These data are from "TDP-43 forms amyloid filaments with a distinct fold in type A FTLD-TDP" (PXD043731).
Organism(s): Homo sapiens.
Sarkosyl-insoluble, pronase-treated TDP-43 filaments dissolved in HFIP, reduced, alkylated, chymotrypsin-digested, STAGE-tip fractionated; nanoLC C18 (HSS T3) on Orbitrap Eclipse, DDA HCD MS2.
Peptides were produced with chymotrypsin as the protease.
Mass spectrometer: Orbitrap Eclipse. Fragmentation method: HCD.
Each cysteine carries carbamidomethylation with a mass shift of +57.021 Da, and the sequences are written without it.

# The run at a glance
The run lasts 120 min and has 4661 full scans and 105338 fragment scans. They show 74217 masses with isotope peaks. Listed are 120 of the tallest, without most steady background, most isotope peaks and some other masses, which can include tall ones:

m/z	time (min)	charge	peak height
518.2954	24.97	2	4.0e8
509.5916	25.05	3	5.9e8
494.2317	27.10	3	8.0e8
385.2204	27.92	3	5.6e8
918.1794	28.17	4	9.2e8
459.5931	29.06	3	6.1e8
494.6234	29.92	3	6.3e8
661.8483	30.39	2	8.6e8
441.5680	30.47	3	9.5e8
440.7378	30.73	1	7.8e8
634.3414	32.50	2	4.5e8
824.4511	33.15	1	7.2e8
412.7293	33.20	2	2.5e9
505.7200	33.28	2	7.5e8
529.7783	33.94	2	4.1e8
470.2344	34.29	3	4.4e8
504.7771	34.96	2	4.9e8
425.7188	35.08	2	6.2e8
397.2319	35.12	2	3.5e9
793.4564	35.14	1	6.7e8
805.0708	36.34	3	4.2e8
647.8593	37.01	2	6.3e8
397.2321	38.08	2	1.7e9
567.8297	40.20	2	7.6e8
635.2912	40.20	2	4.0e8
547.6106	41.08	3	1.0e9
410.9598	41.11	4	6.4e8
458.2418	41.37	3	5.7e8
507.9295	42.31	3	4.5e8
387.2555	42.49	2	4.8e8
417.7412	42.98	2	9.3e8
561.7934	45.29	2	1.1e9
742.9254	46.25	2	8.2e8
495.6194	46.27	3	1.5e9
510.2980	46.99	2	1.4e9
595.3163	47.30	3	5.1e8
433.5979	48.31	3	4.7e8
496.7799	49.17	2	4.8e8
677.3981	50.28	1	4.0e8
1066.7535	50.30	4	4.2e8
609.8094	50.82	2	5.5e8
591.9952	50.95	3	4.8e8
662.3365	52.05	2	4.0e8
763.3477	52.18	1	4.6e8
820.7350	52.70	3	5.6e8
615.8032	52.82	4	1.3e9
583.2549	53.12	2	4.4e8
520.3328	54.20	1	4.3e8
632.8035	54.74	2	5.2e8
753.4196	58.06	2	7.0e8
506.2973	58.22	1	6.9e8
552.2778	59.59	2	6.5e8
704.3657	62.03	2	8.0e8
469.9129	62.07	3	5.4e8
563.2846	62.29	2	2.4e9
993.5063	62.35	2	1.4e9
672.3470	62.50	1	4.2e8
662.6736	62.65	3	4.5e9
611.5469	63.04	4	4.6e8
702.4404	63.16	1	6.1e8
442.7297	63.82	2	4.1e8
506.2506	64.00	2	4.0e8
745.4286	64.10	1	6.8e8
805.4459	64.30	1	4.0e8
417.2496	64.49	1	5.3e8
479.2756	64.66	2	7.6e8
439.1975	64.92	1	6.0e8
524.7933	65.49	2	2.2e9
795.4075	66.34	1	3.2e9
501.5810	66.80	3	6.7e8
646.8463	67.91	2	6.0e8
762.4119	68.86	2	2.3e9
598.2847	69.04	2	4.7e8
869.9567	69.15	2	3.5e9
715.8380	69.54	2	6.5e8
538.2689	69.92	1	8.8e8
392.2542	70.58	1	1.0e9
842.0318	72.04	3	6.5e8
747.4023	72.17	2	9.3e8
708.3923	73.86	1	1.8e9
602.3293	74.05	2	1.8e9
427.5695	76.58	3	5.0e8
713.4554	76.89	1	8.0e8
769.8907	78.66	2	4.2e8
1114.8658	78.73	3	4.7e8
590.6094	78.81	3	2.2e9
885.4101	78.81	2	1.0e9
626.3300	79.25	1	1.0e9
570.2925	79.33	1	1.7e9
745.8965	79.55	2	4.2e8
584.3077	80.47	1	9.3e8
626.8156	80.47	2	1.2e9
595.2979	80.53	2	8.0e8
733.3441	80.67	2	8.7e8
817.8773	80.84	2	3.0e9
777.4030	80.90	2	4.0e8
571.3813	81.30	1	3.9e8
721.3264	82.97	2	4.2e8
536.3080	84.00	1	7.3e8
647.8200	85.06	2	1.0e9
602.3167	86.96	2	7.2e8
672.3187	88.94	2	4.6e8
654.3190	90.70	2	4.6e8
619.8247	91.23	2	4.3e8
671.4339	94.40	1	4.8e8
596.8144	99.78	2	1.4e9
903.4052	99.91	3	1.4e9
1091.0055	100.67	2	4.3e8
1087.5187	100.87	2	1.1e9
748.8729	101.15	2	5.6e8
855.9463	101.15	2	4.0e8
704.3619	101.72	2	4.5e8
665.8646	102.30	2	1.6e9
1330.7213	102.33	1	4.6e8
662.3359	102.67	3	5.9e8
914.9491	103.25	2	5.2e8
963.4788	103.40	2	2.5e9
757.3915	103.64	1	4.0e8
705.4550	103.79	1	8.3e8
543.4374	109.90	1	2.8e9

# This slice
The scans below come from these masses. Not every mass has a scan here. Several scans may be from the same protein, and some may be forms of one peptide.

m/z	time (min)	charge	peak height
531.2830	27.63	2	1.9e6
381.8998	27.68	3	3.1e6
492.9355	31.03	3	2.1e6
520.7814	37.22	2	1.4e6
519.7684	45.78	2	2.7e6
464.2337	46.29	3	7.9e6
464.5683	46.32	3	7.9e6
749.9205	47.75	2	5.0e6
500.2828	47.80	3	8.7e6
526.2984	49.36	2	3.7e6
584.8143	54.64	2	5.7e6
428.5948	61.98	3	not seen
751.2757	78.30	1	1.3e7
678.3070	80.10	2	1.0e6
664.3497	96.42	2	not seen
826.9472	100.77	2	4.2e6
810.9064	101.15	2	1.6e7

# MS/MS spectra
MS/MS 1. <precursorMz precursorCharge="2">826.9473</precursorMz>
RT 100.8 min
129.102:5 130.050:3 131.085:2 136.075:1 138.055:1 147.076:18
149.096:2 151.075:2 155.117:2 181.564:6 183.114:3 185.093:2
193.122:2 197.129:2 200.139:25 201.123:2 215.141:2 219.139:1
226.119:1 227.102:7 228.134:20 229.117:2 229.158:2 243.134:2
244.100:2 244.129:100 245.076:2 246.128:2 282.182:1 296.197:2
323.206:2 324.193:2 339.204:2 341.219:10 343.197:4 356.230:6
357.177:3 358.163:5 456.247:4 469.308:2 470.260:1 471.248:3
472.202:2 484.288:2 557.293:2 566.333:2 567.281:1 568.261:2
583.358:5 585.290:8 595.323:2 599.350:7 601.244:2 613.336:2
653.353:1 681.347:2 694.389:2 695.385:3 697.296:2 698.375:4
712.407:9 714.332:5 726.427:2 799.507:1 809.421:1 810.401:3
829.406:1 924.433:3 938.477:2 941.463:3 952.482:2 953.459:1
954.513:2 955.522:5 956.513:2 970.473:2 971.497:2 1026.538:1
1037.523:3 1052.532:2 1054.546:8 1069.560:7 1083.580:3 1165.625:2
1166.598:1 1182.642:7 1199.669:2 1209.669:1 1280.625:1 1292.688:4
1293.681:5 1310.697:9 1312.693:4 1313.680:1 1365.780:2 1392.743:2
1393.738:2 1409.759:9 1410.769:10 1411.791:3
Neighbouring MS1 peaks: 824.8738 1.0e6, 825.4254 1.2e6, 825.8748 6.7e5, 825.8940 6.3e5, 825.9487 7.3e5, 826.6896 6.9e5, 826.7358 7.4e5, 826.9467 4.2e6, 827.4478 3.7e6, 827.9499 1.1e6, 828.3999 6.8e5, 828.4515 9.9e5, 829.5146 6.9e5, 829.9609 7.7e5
Candidate: NLLDEIENIKQVPQ, near certain
Protein: Exocyst complex component 4 (EXOC4, Q96A65)
Ions assigned:
- y_1 +Q, 147.076
- y_2 +P, 244.129
- y_3 +V, 343.197
- y_5 +KQ, 599.350
- y_8 +ENI, 955.522
- y_11 +DEI, 1312.693
- b_2 +NL, 228.134
- b_3 +L, 341.219
- b_4 +D, 456.247
- b_5 +E, 585.290
- b_6 +I, 698.375
- b_8 +EN, 941.463
- b_9 +I, 1054.546
- b_10 +K, 1182.642
- b_11 +Q, 1310.697
- b_12 +V, 1409.759
- y_1-17, 130.050
- y_2-18, 226.119
- y_2-17, 227.102
- b_3-18, 323.206
- b_3-17, 324.193
- b_5-18, 567.281
- b_5-17, 568.261
- b_6-17, 681.347
- b_7-17, 810.401
- b_8-17, 924.433
- b_9-17, 1037.523
- b_10-17, 1165.625
- b_11-18, 1292.688
- b_11-17, 1293.681
- b_12-17, 1392.743
- a_2, 200.139
- a_5, 557.293
- int. VP, 197.129
- int. LD-28, 201.123
- int. EI-28, 215.141
- int. LD, 229.117
- int. EI, 243.134
- int. DE, 245.076
- int. NIK, 356.230
- int. IEN, 357.177
- int. LDE, 358.163
- int. IENI, 470.260
- int. LLDE, 471.248
- int. NIKQ, 484.288
- b_12-17 iso1, 1393.738
- b_12 iso1, 1410.769

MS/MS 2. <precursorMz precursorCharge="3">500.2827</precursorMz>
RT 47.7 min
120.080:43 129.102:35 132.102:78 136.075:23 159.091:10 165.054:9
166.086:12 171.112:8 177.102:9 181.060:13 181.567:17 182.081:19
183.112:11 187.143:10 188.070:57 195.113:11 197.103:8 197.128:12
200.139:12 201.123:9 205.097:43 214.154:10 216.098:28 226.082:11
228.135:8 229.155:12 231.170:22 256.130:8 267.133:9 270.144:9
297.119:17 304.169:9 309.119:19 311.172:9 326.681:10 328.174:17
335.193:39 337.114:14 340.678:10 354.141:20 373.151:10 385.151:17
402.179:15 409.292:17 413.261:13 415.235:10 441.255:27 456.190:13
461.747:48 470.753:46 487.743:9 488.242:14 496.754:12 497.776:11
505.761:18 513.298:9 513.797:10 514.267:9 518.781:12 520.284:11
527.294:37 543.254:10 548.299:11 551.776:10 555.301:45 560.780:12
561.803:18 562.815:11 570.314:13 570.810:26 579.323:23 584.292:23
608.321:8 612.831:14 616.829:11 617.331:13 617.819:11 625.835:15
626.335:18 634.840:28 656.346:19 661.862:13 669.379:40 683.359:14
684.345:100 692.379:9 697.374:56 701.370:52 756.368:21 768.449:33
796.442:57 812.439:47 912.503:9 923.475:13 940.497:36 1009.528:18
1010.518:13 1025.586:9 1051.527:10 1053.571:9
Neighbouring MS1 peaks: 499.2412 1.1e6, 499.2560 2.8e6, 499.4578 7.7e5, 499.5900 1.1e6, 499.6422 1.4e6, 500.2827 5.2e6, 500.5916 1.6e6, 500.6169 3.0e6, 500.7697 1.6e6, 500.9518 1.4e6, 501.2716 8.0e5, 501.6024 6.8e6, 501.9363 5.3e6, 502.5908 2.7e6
Candidate: GRNINEKQISQVL, near certain
Protein: Rho GTPase-activating protein 35 (ARHGAP35, Q9NRY4)
Ions assigned:
- y_1 +L, 132.102
- y_2 +V, 231.170
- b_3 +GRN, 328.174
- b_4 +I, 441.255
- b_5 +N, 555.301
- b_6 +E, 684.345
- b_7 +K, 812.439
- b_8 +Q, 940.497
- b_8^2, 470.753
- b_9 +I, 1053.571
- b_9^2, 527.294
- b_10^2 +S, 570.810
- b_11^2 +Q, 634.840
- b_2-17, 197.103
- b_8-17, 923.475
- b_8-18^2, 461.747
- b_9-17^2, 518.781
- b_10-18^2, 561.803
- b_11-18^2, 625.835
- a_4, 413.261
- a_6, 656.346
- a_8, 912.503
- a_9, 1025.586
- b_11-18^2 iso1, 626.335

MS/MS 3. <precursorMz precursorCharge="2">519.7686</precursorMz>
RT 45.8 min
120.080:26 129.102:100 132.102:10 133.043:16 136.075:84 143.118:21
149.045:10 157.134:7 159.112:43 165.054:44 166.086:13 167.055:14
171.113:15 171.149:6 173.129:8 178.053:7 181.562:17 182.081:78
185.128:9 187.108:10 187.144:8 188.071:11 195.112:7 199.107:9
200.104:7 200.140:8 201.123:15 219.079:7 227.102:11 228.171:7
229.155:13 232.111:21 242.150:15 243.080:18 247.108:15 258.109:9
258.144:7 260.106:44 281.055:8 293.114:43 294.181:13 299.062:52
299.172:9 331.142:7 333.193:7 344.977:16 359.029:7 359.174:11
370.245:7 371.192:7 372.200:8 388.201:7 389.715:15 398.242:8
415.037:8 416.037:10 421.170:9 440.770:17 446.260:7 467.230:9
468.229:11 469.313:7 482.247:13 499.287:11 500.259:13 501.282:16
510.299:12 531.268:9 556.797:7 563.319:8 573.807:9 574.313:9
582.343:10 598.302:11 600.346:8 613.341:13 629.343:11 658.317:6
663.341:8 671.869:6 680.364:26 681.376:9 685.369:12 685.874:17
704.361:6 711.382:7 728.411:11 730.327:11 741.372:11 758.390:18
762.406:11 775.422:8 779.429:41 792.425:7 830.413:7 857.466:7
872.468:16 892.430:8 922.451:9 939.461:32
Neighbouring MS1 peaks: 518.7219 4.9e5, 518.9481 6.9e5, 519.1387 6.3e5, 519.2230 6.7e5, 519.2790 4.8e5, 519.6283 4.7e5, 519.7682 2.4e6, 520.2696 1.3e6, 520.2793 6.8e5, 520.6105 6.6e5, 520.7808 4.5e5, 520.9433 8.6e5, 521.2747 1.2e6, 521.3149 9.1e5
Candidate: VCVKLQEY, near certain
Protein: Exocyst complex component 4 (EXOC4, Q96A65)
Ions assigned:
- y_1 +Y, 182.081
- y_5, 680.364
- y_6 +V, 779.429
- y_7 +C, 939.461
- b_2 +VC, 260.106
- b_3 +V, 359.174
- b_6 +KLQ, 728.411
- y_2-18, 293.114
- y_3-18, 421.170
- y_6-17, 762.406
- b_5-18, 582.343
- b_6-17, 711.382
- a_2, 232.111
- int. KLQ, 370.245
- int. LQE, 371.192
- int. CVK, 388.201
- int. VKLQ, 469.313
- int. KLQE, 499.287
- int. CVKL, 501.282
- C(cam) immonium, 133.043
- Y immonium, 136.075

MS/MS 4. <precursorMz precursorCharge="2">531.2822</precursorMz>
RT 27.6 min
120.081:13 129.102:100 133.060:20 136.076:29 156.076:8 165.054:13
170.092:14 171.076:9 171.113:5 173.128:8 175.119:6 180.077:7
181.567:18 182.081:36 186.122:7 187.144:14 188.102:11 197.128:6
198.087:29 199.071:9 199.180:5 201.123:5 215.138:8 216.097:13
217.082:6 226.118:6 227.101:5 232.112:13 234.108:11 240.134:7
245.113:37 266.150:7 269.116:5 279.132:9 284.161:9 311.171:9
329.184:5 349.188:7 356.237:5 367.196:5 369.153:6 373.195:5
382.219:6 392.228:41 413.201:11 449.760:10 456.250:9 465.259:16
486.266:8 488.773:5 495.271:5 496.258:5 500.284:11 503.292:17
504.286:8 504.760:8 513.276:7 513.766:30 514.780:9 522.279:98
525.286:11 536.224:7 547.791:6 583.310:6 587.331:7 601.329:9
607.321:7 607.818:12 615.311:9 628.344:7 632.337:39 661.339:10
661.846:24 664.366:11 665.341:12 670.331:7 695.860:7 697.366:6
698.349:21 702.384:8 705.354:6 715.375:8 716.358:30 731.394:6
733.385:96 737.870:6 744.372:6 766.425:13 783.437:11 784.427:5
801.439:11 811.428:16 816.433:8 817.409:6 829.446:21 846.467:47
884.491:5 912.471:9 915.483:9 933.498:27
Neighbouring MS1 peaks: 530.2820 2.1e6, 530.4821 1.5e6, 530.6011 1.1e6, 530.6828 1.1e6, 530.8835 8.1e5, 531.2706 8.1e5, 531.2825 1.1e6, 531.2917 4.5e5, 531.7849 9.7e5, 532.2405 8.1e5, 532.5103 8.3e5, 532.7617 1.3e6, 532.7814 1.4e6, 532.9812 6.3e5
Candidate: QSITERITN, near certain
Protein: Exocyst complex component 4 (EXOC4, Q96A65)
Ions assigned:
- y_1 +N, 133.060
- y_2 +T, 234.108
- y_4 +RI, 503.292
- y_5 +E, 632.337
- y_6 +T, 733.385
- y_6^2, 367.196
- y_7 +I, 846.467
- y_8 +S, 933.498
- b_2 +QS, 216.097
- b_3 +I, 329.184
- b_6 +TER, 715.375
- b_8^2 +IT, 465.259
- y_2-17, 217.082
- y_4-17, 486.266
- y_5-17, 615.311
- y_6-17, 716.358
- y_7-17, 829.446
- y_8-18, 915.483
- b_2-18, 198.087
- b_2-17, 199.071
- b_3-18, 311.171
- b_4-17, 413.201
- b_6-18, 697.366
- b_6-17, 698.349
- b_6-18^2, 349.188
- b_7-17, 811.428
- b_8-17, 912.471
- b_8-18^2, 456.250
- a_2, 188.102
- p-18^2, 522.279
- int. SI-28, 173.128
- int. IT-28, 187.144
- int. IT-18, 197.128
- int. SI, 201.123
- int. IT, 215.138
- int. ITER, 500.284

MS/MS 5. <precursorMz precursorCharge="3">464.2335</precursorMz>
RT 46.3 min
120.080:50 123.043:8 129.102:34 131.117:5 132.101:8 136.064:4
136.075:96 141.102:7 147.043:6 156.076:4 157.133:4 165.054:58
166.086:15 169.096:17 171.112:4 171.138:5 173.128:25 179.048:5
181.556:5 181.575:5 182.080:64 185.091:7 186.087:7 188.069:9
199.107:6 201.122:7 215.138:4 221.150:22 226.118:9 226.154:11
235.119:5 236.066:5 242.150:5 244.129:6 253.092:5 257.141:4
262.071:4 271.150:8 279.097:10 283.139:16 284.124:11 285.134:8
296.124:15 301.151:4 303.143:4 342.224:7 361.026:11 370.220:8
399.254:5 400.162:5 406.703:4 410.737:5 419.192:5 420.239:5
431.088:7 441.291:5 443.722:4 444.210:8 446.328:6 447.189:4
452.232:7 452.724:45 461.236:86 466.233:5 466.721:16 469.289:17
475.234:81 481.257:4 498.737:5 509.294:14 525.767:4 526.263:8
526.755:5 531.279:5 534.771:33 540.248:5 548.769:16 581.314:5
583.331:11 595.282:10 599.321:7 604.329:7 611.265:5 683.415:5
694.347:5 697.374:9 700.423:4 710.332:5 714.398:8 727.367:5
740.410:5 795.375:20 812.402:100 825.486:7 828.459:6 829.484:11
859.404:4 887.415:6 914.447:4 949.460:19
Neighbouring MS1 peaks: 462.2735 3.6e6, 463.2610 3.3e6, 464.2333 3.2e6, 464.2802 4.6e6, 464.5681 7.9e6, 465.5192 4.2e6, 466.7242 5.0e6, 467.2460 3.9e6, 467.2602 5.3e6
Candidate: GGRVVNNDHFLY, near certain
Protein: Rho GTPase-activating protein 35 (ARHGAP35, Q9NRY4) (or a close relative)
Ions assigned:
- y_1 +Y, 182.080
- b_3 +GGR, 271.150
- b_4 +V, 370.220
- b_5 +V, 469.289
- b_6 +N, 583.331
- b_7 +N, 697.374
- b_8 +D, 812.402
- b_8^2, 406.703
- b_9 +H, 949.460
- b_9^2, 475.234
- b_10^2 +F, 548.769
- b_8-17, 795.375
- b_9-18^2, 466.233
- b_9-17^2, 466.721
- a_4, 342.224
- a_5, 441.291
- int. DHF, 400.162
- F immonium, 120.080
- Y immonium, 136.075

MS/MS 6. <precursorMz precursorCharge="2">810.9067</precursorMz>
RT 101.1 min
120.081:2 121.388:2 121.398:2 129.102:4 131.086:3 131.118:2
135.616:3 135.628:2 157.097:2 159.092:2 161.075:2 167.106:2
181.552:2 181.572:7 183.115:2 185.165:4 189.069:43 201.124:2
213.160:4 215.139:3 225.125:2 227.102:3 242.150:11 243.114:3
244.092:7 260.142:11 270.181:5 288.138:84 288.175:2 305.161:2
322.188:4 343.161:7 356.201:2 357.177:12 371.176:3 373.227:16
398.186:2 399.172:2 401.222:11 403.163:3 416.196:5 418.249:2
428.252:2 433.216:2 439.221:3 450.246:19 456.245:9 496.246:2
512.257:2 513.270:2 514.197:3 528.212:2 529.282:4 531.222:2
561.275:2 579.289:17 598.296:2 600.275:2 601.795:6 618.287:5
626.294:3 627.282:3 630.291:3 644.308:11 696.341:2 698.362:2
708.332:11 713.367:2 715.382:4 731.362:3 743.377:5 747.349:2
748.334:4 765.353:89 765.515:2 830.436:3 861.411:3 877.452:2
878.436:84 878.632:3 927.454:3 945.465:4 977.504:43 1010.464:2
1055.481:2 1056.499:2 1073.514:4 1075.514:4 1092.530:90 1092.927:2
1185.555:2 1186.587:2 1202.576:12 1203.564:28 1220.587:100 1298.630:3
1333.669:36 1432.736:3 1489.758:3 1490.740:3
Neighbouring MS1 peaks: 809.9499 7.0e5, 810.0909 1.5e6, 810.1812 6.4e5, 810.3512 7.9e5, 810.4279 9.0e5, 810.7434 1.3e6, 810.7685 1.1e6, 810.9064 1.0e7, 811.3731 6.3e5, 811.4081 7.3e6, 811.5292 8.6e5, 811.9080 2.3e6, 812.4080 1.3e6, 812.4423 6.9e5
Candidate: MGVIQDVLGEEQRF, near certain
Protein: Rho GTPase-activating protein 35 (ARHGAP35, Q9NRY4)
Ions assigned:
- y_2 +RF, 322.188
- y_3 +Q, 450.246
- y_4 +E, 579.289
- y_5 +E, 708.332
- y_6 +G, 765.353
- y_7 +L, 878.436
- y_8 +V, 977.504
- y_9 +D, 1092.530
- y_10 +Q, 1220.587
- y_11 +I, 1333.669
- y_12 +V, 1432.736
- y_13 +G, 1489.758
- b_2 +MG, 189.069
- b_3 +V, 288.138
- b_4 +I, 401.222
- b_5 +Q, 529.282
- b_6 +D, 644.308
- b_7 +V, 743.377
- y_2-17, 305.161
- y_3-17, 433.216
- y_4-18, 561.275
- y_6-18, 747.349
- y_7-17, 861.411
- y_9-17, 1075.514
- y_10-18, 1202.576
- y_10-17, 1203.564
- y_10-18^2, 601.795
- b_5-17, 512.257
- b_6-18, 626.294
- b_6-17, 627.282
- a_2, 161.075
- a_3, 260.142
- a_4, 373.227
- a_7, 715.382
- int. GV-28, 129.102
- int. GV, 157.097
- int. VI-28, 185.165
- int. VI, 213.160
- int. IQ, 242.150
- int. QD, 244.092
- int. GVI, 270.181
- int. QDV, 343.161
- int. IQD, 357.177
- int. VIQD, 456.245
- F immonium, 120.081

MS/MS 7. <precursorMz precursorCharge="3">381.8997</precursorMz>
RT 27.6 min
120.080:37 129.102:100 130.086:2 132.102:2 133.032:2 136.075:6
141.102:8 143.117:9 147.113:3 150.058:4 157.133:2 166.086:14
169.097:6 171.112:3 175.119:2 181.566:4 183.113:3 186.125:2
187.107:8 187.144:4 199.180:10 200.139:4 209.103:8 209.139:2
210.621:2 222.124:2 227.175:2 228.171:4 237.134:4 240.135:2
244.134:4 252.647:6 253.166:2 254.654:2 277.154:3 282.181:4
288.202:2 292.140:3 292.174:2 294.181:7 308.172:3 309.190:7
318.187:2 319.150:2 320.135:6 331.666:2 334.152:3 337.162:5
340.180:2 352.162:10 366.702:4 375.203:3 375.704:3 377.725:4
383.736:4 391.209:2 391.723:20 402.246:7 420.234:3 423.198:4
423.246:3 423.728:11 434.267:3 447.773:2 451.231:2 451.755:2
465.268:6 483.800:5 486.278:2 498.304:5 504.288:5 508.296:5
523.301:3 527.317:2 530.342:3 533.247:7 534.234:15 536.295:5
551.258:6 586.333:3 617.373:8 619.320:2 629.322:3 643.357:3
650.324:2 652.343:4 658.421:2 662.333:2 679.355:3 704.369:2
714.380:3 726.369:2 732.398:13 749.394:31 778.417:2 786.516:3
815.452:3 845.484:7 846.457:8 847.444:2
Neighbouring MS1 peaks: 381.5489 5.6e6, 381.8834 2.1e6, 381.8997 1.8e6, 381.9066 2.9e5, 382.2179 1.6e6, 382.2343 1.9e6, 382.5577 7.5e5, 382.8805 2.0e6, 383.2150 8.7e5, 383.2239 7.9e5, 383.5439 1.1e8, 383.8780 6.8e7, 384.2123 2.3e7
Candidate: KGLLDSKRNL, very likely
Protein: Rho GTPase-activating protein 35 (ARHGAP35, Q9NRY4)
Ions assigned:
- y_1 +L, 132.102
- y_3 +RN, 402.246
- y_4 +K, 530.342
- y_5 +S, 617.373
- y_5^2, 309.190
- y_6 +D, 732.398
- y_6^2, 366.702
- y_7 +L, 845.484
- y_7^2, 423.246
- y_9^2 +GL, 508.296
- b_2 +KG, 186.125
- b_5 +LLD, 527.317
- b_2-17, 169.097
- b_3-17, 282.181
- b_3-18^2, 141.102

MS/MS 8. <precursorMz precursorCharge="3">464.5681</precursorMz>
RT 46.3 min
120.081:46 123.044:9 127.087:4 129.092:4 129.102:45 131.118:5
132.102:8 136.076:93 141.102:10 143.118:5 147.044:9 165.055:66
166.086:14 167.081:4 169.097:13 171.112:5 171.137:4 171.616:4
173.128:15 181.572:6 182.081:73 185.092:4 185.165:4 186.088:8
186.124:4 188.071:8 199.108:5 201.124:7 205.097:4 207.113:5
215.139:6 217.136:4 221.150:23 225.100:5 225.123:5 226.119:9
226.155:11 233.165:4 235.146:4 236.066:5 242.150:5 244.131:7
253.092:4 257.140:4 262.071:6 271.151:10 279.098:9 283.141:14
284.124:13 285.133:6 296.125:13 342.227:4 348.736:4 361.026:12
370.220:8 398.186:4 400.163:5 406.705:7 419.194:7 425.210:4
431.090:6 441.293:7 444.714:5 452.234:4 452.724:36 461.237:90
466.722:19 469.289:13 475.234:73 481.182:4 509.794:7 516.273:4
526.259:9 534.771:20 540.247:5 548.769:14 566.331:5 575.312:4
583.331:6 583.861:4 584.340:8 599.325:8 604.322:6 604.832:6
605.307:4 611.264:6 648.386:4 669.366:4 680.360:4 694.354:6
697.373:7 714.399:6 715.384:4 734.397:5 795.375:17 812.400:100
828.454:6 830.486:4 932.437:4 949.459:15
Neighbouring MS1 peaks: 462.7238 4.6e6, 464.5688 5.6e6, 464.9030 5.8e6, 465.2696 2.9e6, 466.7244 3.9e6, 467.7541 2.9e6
Candidate: GGRVVNNDHFLY with an M+1 precursor, near certain
Protein: Rho GTPase-activating protein 35 (ARHGAP35, Q9NRY4) (or a close relative)
Ions assigned:
- y_1 +Y, 182.081
- b_3 +GGR, 271.151
- b_4 +V, 370.220
- b_5 +V, 469.289
- b_5^2, 235.146
- b_6 +N, 583.331
- b_7 +N, 697.373
- b_8 +D, 812.400
- b_8^2, 406.705
- b_9 +H, 949.459
- b_9^2, 475.234
- b_10^2 +F, 548.769
- b_11^2 +L, 605.307
- b_8-17, 795.375
- b_9-17, 932.437
- b_9-17^2, 466.722
- a_4, 342.227
- a_5, 441.293
- int. DH-28, 225.100
- int. DH, 253.092
- int. HF-28, 257.140
- int. HF, 285.133
- int. DHF, 400.163
- int. NNDH, 481.182
- F immonium, 120.081
- Y immonium, 136.076

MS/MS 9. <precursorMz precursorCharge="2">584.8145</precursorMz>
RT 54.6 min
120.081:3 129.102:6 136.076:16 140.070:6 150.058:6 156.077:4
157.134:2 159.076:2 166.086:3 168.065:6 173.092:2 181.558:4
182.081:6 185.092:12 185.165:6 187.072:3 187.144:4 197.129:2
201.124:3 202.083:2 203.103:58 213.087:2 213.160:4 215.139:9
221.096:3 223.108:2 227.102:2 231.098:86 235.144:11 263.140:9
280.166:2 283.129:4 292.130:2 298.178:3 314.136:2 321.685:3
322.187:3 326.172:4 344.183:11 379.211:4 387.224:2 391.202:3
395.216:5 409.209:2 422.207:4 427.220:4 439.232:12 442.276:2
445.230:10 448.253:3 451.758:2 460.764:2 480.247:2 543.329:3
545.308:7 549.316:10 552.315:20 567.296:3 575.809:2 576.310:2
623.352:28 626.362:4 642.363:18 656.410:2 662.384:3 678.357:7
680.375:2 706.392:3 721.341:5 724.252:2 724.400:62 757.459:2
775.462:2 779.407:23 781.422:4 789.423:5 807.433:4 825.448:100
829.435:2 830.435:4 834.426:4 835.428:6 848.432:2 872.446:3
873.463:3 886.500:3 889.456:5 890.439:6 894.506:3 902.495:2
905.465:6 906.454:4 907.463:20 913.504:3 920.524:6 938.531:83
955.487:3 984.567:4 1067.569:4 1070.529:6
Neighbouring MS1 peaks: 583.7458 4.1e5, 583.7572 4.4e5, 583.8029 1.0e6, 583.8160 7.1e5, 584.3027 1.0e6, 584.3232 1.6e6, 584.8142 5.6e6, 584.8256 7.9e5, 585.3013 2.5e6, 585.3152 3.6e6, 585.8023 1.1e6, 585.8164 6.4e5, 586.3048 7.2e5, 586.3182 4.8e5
Candidate: TELTTAIRTY, near certain
Protein: Exocyst complex component 4 (EXOC4, Q96A65)
Ions assigned:
- y_1 +Y, 182.081
- y_2 +T, 283.129
- y_3 +R, 439.232
- y_4 +I, 552.315
- y_5 +A, 623.352
- y_6 +T, 724.400
- y_7 +T, 825.448
- y_8 +L, 938.531
- y_9 +E, 1067.569
- b_2 +TE, 231.098
- b_3 +L, 344.183
- b_4 +T, 445.230
- b_8, 886.500
- y_3-17, 422.207
- y_6-18, 706.392
- y_7-18, 807.433
- y_8-18, 920.524
- y_8-18^2, 460.764
- b_2-18, 213.087
- b_3-18, 326.172
- b_4-18, 427.220
- a_2, 203.103
- p-18^2, 575.809
- int. TA, 173.092
- int. LT-28, 187.144
- int. LT-18, 197.129
- int. LT, 215.139
- int. LTTA, 387.224
- int. TAIR, 442.276
- Y immonium, 136.076
- p-18^2 iso1, 576.310

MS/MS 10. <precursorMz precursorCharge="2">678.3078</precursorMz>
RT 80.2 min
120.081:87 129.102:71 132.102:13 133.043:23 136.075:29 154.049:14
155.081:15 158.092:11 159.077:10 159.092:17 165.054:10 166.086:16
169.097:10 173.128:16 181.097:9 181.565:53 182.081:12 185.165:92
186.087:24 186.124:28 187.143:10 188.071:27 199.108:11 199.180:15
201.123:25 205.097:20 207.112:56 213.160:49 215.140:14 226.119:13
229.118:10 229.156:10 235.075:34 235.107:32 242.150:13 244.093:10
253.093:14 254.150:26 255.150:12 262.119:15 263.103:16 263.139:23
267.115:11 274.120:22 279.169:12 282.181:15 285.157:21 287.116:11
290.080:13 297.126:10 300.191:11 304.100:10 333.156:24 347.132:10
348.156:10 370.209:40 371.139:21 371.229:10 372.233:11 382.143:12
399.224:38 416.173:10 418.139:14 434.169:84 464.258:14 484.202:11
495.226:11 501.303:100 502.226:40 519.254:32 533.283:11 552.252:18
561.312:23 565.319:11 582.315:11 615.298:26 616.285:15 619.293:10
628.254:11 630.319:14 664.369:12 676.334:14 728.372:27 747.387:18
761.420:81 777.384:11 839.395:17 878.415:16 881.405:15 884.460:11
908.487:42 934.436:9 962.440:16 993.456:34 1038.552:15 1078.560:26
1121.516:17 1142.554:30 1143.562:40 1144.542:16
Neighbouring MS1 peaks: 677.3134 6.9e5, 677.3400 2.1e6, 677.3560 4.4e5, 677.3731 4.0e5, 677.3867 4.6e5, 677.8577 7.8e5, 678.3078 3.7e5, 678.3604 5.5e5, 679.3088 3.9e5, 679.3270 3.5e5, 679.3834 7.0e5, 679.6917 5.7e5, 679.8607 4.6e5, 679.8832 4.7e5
Candidate: SFQDMADRCLL, very likely
Protein: Exocyst complex component 4 (EXOC4, Q96A65)
Ions assigned:
- y_1 +L, 132.102
- y_4 +RCL, 561.312
- y_5 +D, 676.334
- y_6 +A, 747.387
- y_7 +M, 878.415
- y_8 +D, 993.456
- y_9 +Q, 1121.516
- b_2 +SF, 235.107
- y_9-18^2, 552.252
- a_2, 207.112
- F immonium, 120.081
- C(cam) immonium, 133.043

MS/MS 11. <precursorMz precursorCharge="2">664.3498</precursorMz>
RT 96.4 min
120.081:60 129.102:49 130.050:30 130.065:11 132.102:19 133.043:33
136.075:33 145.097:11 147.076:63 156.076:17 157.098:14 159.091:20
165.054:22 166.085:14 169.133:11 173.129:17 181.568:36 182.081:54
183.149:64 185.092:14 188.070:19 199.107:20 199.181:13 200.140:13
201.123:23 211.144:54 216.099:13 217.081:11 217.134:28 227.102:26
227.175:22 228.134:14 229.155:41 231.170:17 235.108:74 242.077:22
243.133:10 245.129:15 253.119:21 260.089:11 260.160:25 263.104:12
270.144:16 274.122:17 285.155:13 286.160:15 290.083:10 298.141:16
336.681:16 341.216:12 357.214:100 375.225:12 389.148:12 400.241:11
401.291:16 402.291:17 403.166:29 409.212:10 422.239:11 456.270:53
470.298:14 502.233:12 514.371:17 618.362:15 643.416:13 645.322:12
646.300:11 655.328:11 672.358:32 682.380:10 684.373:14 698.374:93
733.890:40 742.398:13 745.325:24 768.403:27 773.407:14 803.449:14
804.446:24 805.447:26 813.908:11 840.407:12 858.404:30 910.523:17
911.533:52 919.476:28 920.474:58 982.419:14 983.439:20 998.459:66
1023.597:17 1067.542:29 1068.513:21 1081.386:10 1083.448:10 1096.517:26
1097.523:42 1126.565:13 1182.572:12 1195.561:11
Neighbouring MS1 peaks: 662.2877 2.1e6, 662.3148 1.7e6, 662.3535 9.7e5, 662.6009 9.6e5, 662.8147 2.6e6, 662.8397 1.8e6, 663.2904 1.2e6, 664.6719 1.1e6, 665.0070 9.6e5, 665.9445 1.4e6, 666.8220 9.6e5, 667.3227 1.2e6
Candidate: LCEVQDIIPIQ, near certain
Protein: Rho GTPase-activating protein 35 (ARHGAP35, Q9NRY4)
Ions assigned:
- y_1 +Q, 147.076
- y_2 +I, 260.160
- y_3 +P, 357.214
- y_4 +I, 470.298
- b_2 +LC, 274.122
- b_3 +E, 403.166
- b_4 +V, 502.233
- b_6 +QD, 745.325
- b_7 +I, 858.404
- y_1-17, 130.050
- y_2-17, 243.133
- C(cam) immonium, 133.043

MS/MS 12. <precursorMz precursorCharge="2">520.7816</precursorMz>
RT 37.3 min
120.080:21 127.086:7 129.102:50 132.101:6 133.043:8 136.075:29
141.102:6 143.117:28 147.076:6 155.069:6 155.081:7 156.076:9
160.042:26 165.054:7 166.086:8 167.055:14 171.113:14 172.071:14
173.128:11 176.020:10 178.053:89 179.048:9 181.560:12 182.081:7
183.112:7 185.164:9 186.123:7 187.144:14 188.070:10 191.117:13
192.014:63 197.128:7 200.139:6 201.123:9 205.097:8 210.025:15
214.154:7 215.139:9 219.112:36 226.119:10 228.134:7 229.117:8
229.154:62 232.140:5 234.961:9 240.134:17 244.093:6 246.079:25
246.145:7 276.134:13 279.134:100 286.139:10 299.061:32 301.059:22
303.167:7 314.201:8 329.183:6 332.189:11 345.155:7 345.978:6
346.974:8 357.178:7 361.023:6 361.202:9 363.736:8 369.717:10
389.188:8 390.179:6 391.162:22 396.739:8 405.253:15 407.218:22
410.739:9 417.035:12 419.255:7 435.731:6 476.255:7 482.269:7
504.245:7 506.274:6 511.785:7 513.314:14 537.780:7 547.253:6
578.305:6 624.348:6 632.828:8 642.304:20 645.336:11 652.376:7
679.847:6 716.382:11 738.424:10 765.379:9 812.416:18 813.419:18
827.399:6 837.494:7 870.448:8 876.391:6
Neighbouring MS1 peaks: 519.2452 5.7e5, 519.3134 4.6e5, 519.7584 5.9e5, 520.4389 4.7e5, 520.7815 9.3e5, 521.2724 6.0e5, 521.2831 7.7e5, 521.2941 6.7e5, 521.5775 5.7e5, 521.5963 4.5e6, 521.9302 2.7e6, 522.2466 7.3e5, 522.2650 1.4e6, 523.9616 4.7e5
Candidate: GLGPAKQCPL, near certain
Protein: Exocyst complex component 4 (EXOC4, Q96A65)
Ions assigned:
- y_1 +L, 132.101
- y_2 +P, 229.154
- y_3 +C, 389.188
- y_5 +KQ, 645.336
- y_6 +A, 716.382
- y_7 +P, 813.419
- y_7^2, 407.218
- y_8 +G, 870.448
- y_8^2, 435.731
- b_2 +GL, 171.113
- b_3 +G, 228.134
- b_7, 652.376
- b_8 +C, 812.416
- a_2, 143.117
- a_3, 200.139
- p-18^2, 511.785
- C(cam) immonium, 133.043

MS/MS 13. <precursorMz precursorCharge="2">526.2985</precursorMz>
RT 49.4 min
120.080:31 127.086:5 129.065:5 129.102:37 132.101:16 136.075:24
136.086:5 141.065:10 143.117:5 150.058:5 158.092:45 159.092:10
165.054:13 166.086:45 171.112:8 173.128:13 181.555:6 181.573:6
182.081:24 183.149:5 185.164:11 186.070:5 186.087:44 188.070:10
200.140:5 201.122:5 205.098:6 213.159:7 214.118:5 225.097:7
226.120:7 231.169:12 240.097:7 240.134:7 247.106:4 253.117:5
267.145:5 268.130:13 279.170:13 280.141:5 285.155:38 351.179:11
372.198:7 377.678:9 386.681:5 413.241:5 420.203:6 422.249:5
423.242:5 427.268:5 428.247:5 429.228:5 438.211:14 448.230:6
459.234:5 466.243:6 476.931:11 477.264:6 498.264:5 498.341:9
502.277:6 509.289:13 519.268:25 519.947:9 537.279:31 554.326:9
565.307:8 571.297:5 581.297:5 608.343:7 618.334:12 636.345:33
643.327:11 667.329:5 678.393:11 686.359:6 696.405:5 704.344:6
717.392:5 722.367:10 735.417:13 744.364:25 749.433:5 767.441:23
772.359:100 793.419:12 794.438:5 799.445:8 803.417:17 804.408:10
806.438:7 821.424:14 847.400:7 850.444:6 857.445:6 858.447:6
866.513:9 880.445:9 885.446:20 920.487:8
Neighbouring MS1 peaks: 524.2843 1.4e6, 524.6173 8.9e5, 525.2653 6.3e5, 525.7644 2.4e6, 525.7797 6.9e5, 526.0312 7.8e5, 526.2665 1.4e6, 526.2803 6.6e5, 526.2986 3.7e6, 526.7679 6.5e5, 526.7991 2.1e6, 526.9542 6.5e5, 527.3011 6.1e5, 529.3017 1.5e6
Candidate: NAVAAAHSVVL, near certain
Protein: Exocyst complex component 4 (EXOC4, Q96A65)
Ions assigned:
- y_1 +L, 132.101
- y_2 +V, 231.169
- y_5 +HSV, 554.326
- y_7 +AA, 696.405
- y_8 +A, 767.441
- y_9 +V, 866.513
- b_2 +NA, 186.087
- b_3 +V, 285.155
- b_6 +AAA, 498.264
- b_8 +HS, 722.367
- b_9 +V, 821.424
- b_10 +V, 920.487
- y_2-18, 213.159
- y_7-18, 678.393
- y_8-18, 749.433
- b_3-18, 267.145
- b_3-17, 268.130
- b_8-18, 704.344
- b_9-18, 803.417
- b_9-17, 804.408
- a_2, 158.092
- int. AAA, 214.118
- int. AAH, 280.141
- int. AAAH, 351.179

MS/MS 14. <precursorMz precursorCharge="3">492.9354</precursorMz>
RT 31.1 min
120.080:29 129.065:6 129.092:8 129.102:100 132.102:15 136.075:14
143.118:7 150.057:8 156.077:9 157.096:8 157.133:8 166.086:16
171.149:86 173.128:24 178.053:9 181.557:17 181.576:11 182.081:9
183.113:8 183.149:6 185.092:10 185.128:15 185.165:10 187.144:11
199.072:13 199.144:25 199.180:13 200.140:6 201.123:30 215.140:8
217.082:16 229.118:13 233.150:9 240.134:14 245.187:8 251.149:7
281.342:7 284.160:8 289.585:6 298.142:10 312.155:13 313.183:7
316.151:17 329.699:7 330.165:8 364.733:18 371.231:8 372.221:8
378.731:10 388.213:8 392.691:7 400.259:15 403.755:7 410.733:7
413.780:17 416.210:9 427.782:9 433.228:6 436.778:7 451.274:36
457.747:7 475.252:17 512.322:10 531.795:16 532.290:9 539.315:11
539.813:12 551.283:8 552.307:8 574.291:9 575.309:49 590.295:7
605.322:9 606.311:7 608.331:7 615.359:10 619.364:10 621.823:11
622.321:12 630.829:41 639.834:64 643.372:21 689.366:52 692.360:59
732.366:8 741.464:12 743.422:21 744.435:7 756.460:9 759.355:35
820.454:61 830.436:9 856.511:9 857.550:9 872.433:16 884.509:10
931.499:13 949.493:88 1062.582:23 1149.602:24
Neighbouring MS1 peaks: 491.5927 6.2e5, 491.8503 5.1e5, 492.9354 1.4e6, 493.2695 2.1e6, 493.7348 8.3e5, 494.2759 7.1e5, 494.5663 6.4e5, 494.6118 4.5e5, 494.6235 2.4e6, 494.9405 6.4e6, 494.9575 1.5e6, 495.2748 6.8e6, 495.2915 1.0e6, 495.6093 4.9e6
Candidate: VVESIEKSRESTL, near certain
Protein: Rho GTPase-activating protein 35 (ARHGAP35, Q9NRY4)
Ions assigned:
- y_1 +L, 132.102
- y_2 +T, 233.150
- y_5 +RES, 605.322
- y_6 +S, 692.360
- y_7 +K, 820.454
- y_7^2, 410.733
- y_8 +E, 949.493
- y_8^2, 475.252
- y_9 +I, 1062.582
- y_9^2, 531.795
- y_10 +S, 1149.602
- y_10^2, 575.309
- y_11^2 +E, 639.834
- y_12^2 +V, 689.366
- b_2 +VV, 199.144
- y_2-18, 215.140
- y_8-18, 931.499
- y_11-18^2, 630.829
- a_2, 171.149
- int. VES-18, 298.142
- int. ESI-18, 312.155
- int. VES, 316.151
- int. ESI, 330.165
- int. IEK, 371.231

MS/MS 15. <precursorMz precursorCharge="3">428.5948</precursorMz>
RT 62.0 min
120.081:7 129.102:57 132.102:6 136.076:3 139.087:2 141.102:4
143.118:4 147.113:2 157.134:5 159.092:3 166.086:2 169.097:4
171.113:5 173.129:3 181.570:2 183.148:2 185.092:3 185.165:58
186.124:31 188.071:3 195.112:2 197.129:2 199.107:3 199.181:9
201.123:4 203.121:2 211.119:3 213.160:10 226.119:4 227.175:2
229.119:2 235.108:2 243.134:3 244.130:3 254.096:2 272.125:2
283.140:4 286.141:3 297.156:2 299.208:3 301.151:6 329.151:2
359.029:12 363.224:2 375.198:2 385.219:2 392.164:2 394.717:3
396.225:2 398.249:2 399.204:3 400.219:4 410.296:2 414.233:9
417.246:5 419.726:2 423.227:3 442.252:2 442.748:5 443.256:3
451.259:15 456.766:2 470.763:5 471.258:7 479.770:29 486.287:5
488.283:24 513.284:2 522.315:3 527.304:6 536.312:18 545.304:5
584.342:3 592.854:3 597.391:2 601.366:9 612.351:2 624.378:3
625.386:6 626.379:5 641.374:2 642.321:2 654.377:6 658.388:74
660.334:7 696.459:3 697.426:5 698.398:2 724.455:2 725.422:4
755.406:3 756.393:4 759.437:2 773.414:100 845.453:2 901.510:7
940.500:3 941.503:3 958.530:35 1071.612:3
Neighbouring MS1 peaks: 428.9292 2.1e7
Candidate: VILGKDGLAREL, near certain
Protein: Rho GTPase-activating protein 35 (ARHGAP35, Q9NRY4)
Ions assigned:
- y_1 +L, 132.102
- y_3 +RE, 417.246
- y_4 +A, 488.283
- y_5 +L, 601.366
- y_6 +G, 658.388
- y_7 +D, 773.414
- y_8 +K, 901.510
- y_8^2, 451.259
- y_9 +G, 958.530
- y_9^2, 479.770
- y_10 +L, 1071.612
- y_10^2, 536.312
- y_11^2 +I, 592.854
- b_2 +VI, 213.160
- y_2-18, 243.134
- y_3-17, 400.219
- y_4-17, 471.258
- y_5-17, 584.342
- y_7-18, 755.406
- y_7-17, 756.393
- y_8-18^2, 442.252
- y_8-17^2, 442.748
- y_9-17, 941.503
- y_9-18^2, 470.763
- y_10-18^2, 527.304
- a_2, 185.165
- int. LG-28, 143.118
- int. LG, 171.113
- int. GK, 186.124
- int. IL-28, 199.181
- int. IL, 227.175
- int. KD, 244.130
- int. DGL, 286.141
- int. LGK, 299.208
- int. GKD, 301.151
- int. GLAR, 398.249
- int. LGKD, 414.233

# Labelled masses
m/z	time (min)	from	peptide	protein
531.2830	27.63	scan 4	QSITERITN	EXOC4
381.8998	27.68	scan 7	KGLLDSKRNL	ARHGAP35
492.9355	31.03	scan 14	VVESIEKSRESTL	ARHGAP35
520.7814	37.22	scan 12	GLGPAKQCPL	EXOC4
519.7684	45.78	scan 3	VCVKLQEY	EXOC4
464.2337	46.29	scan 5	GGRVVNNDHFLY	ARHGAP35 (or a close relative)
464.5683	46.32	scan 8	GGRVVNNDHFLY with an M+1 precursor	ARHGAP35 (or a close relative)
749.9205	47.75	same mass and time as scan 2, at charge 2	GRNINEKQISQVL	ARHGAP35
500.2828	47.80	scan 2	GRNINEKQISQVL	ARHGAP35
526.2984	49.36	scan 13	NAVAAAHSVVL	EXOC4
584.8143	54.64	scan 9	TELTTAIRTY	EXOC4
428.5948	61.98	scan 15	VILGKDGLAREL	ARHGAP35
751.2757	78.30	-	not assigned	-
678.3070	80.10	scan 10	SFQDMADRCLL	EXOC4
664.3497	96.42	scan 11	LCEVQDIIPIQ	ARHGAP35
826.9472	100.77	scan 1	NLLDEIENIKQVPQ	EXOC4
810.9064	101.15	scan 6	MGVIQDVLGEEQRF	ARHGAP35

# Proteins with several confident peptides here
- Scans 1, 3, 4, 9, 10, 12 and 13: 7 peptides of Exocyst complex component 4 (EXOC4, Q96A65). These scans cover residues 67-85, 126-139, 350-360, 515-524, 608-615 and 766-776 of its 974 residues.
- Scans 2, 5, 6, 7, 8, 11, 14 and 15: 7 peptides of Rho GTPase-activating protein 35 (ARHGAP35, Q9NRY4). These scans cover residues 64-75, 517-530, 601-612, 674-686, 743-765 and 874-884 of its 1499 residues. 1 of the peptides could also come from a close relative.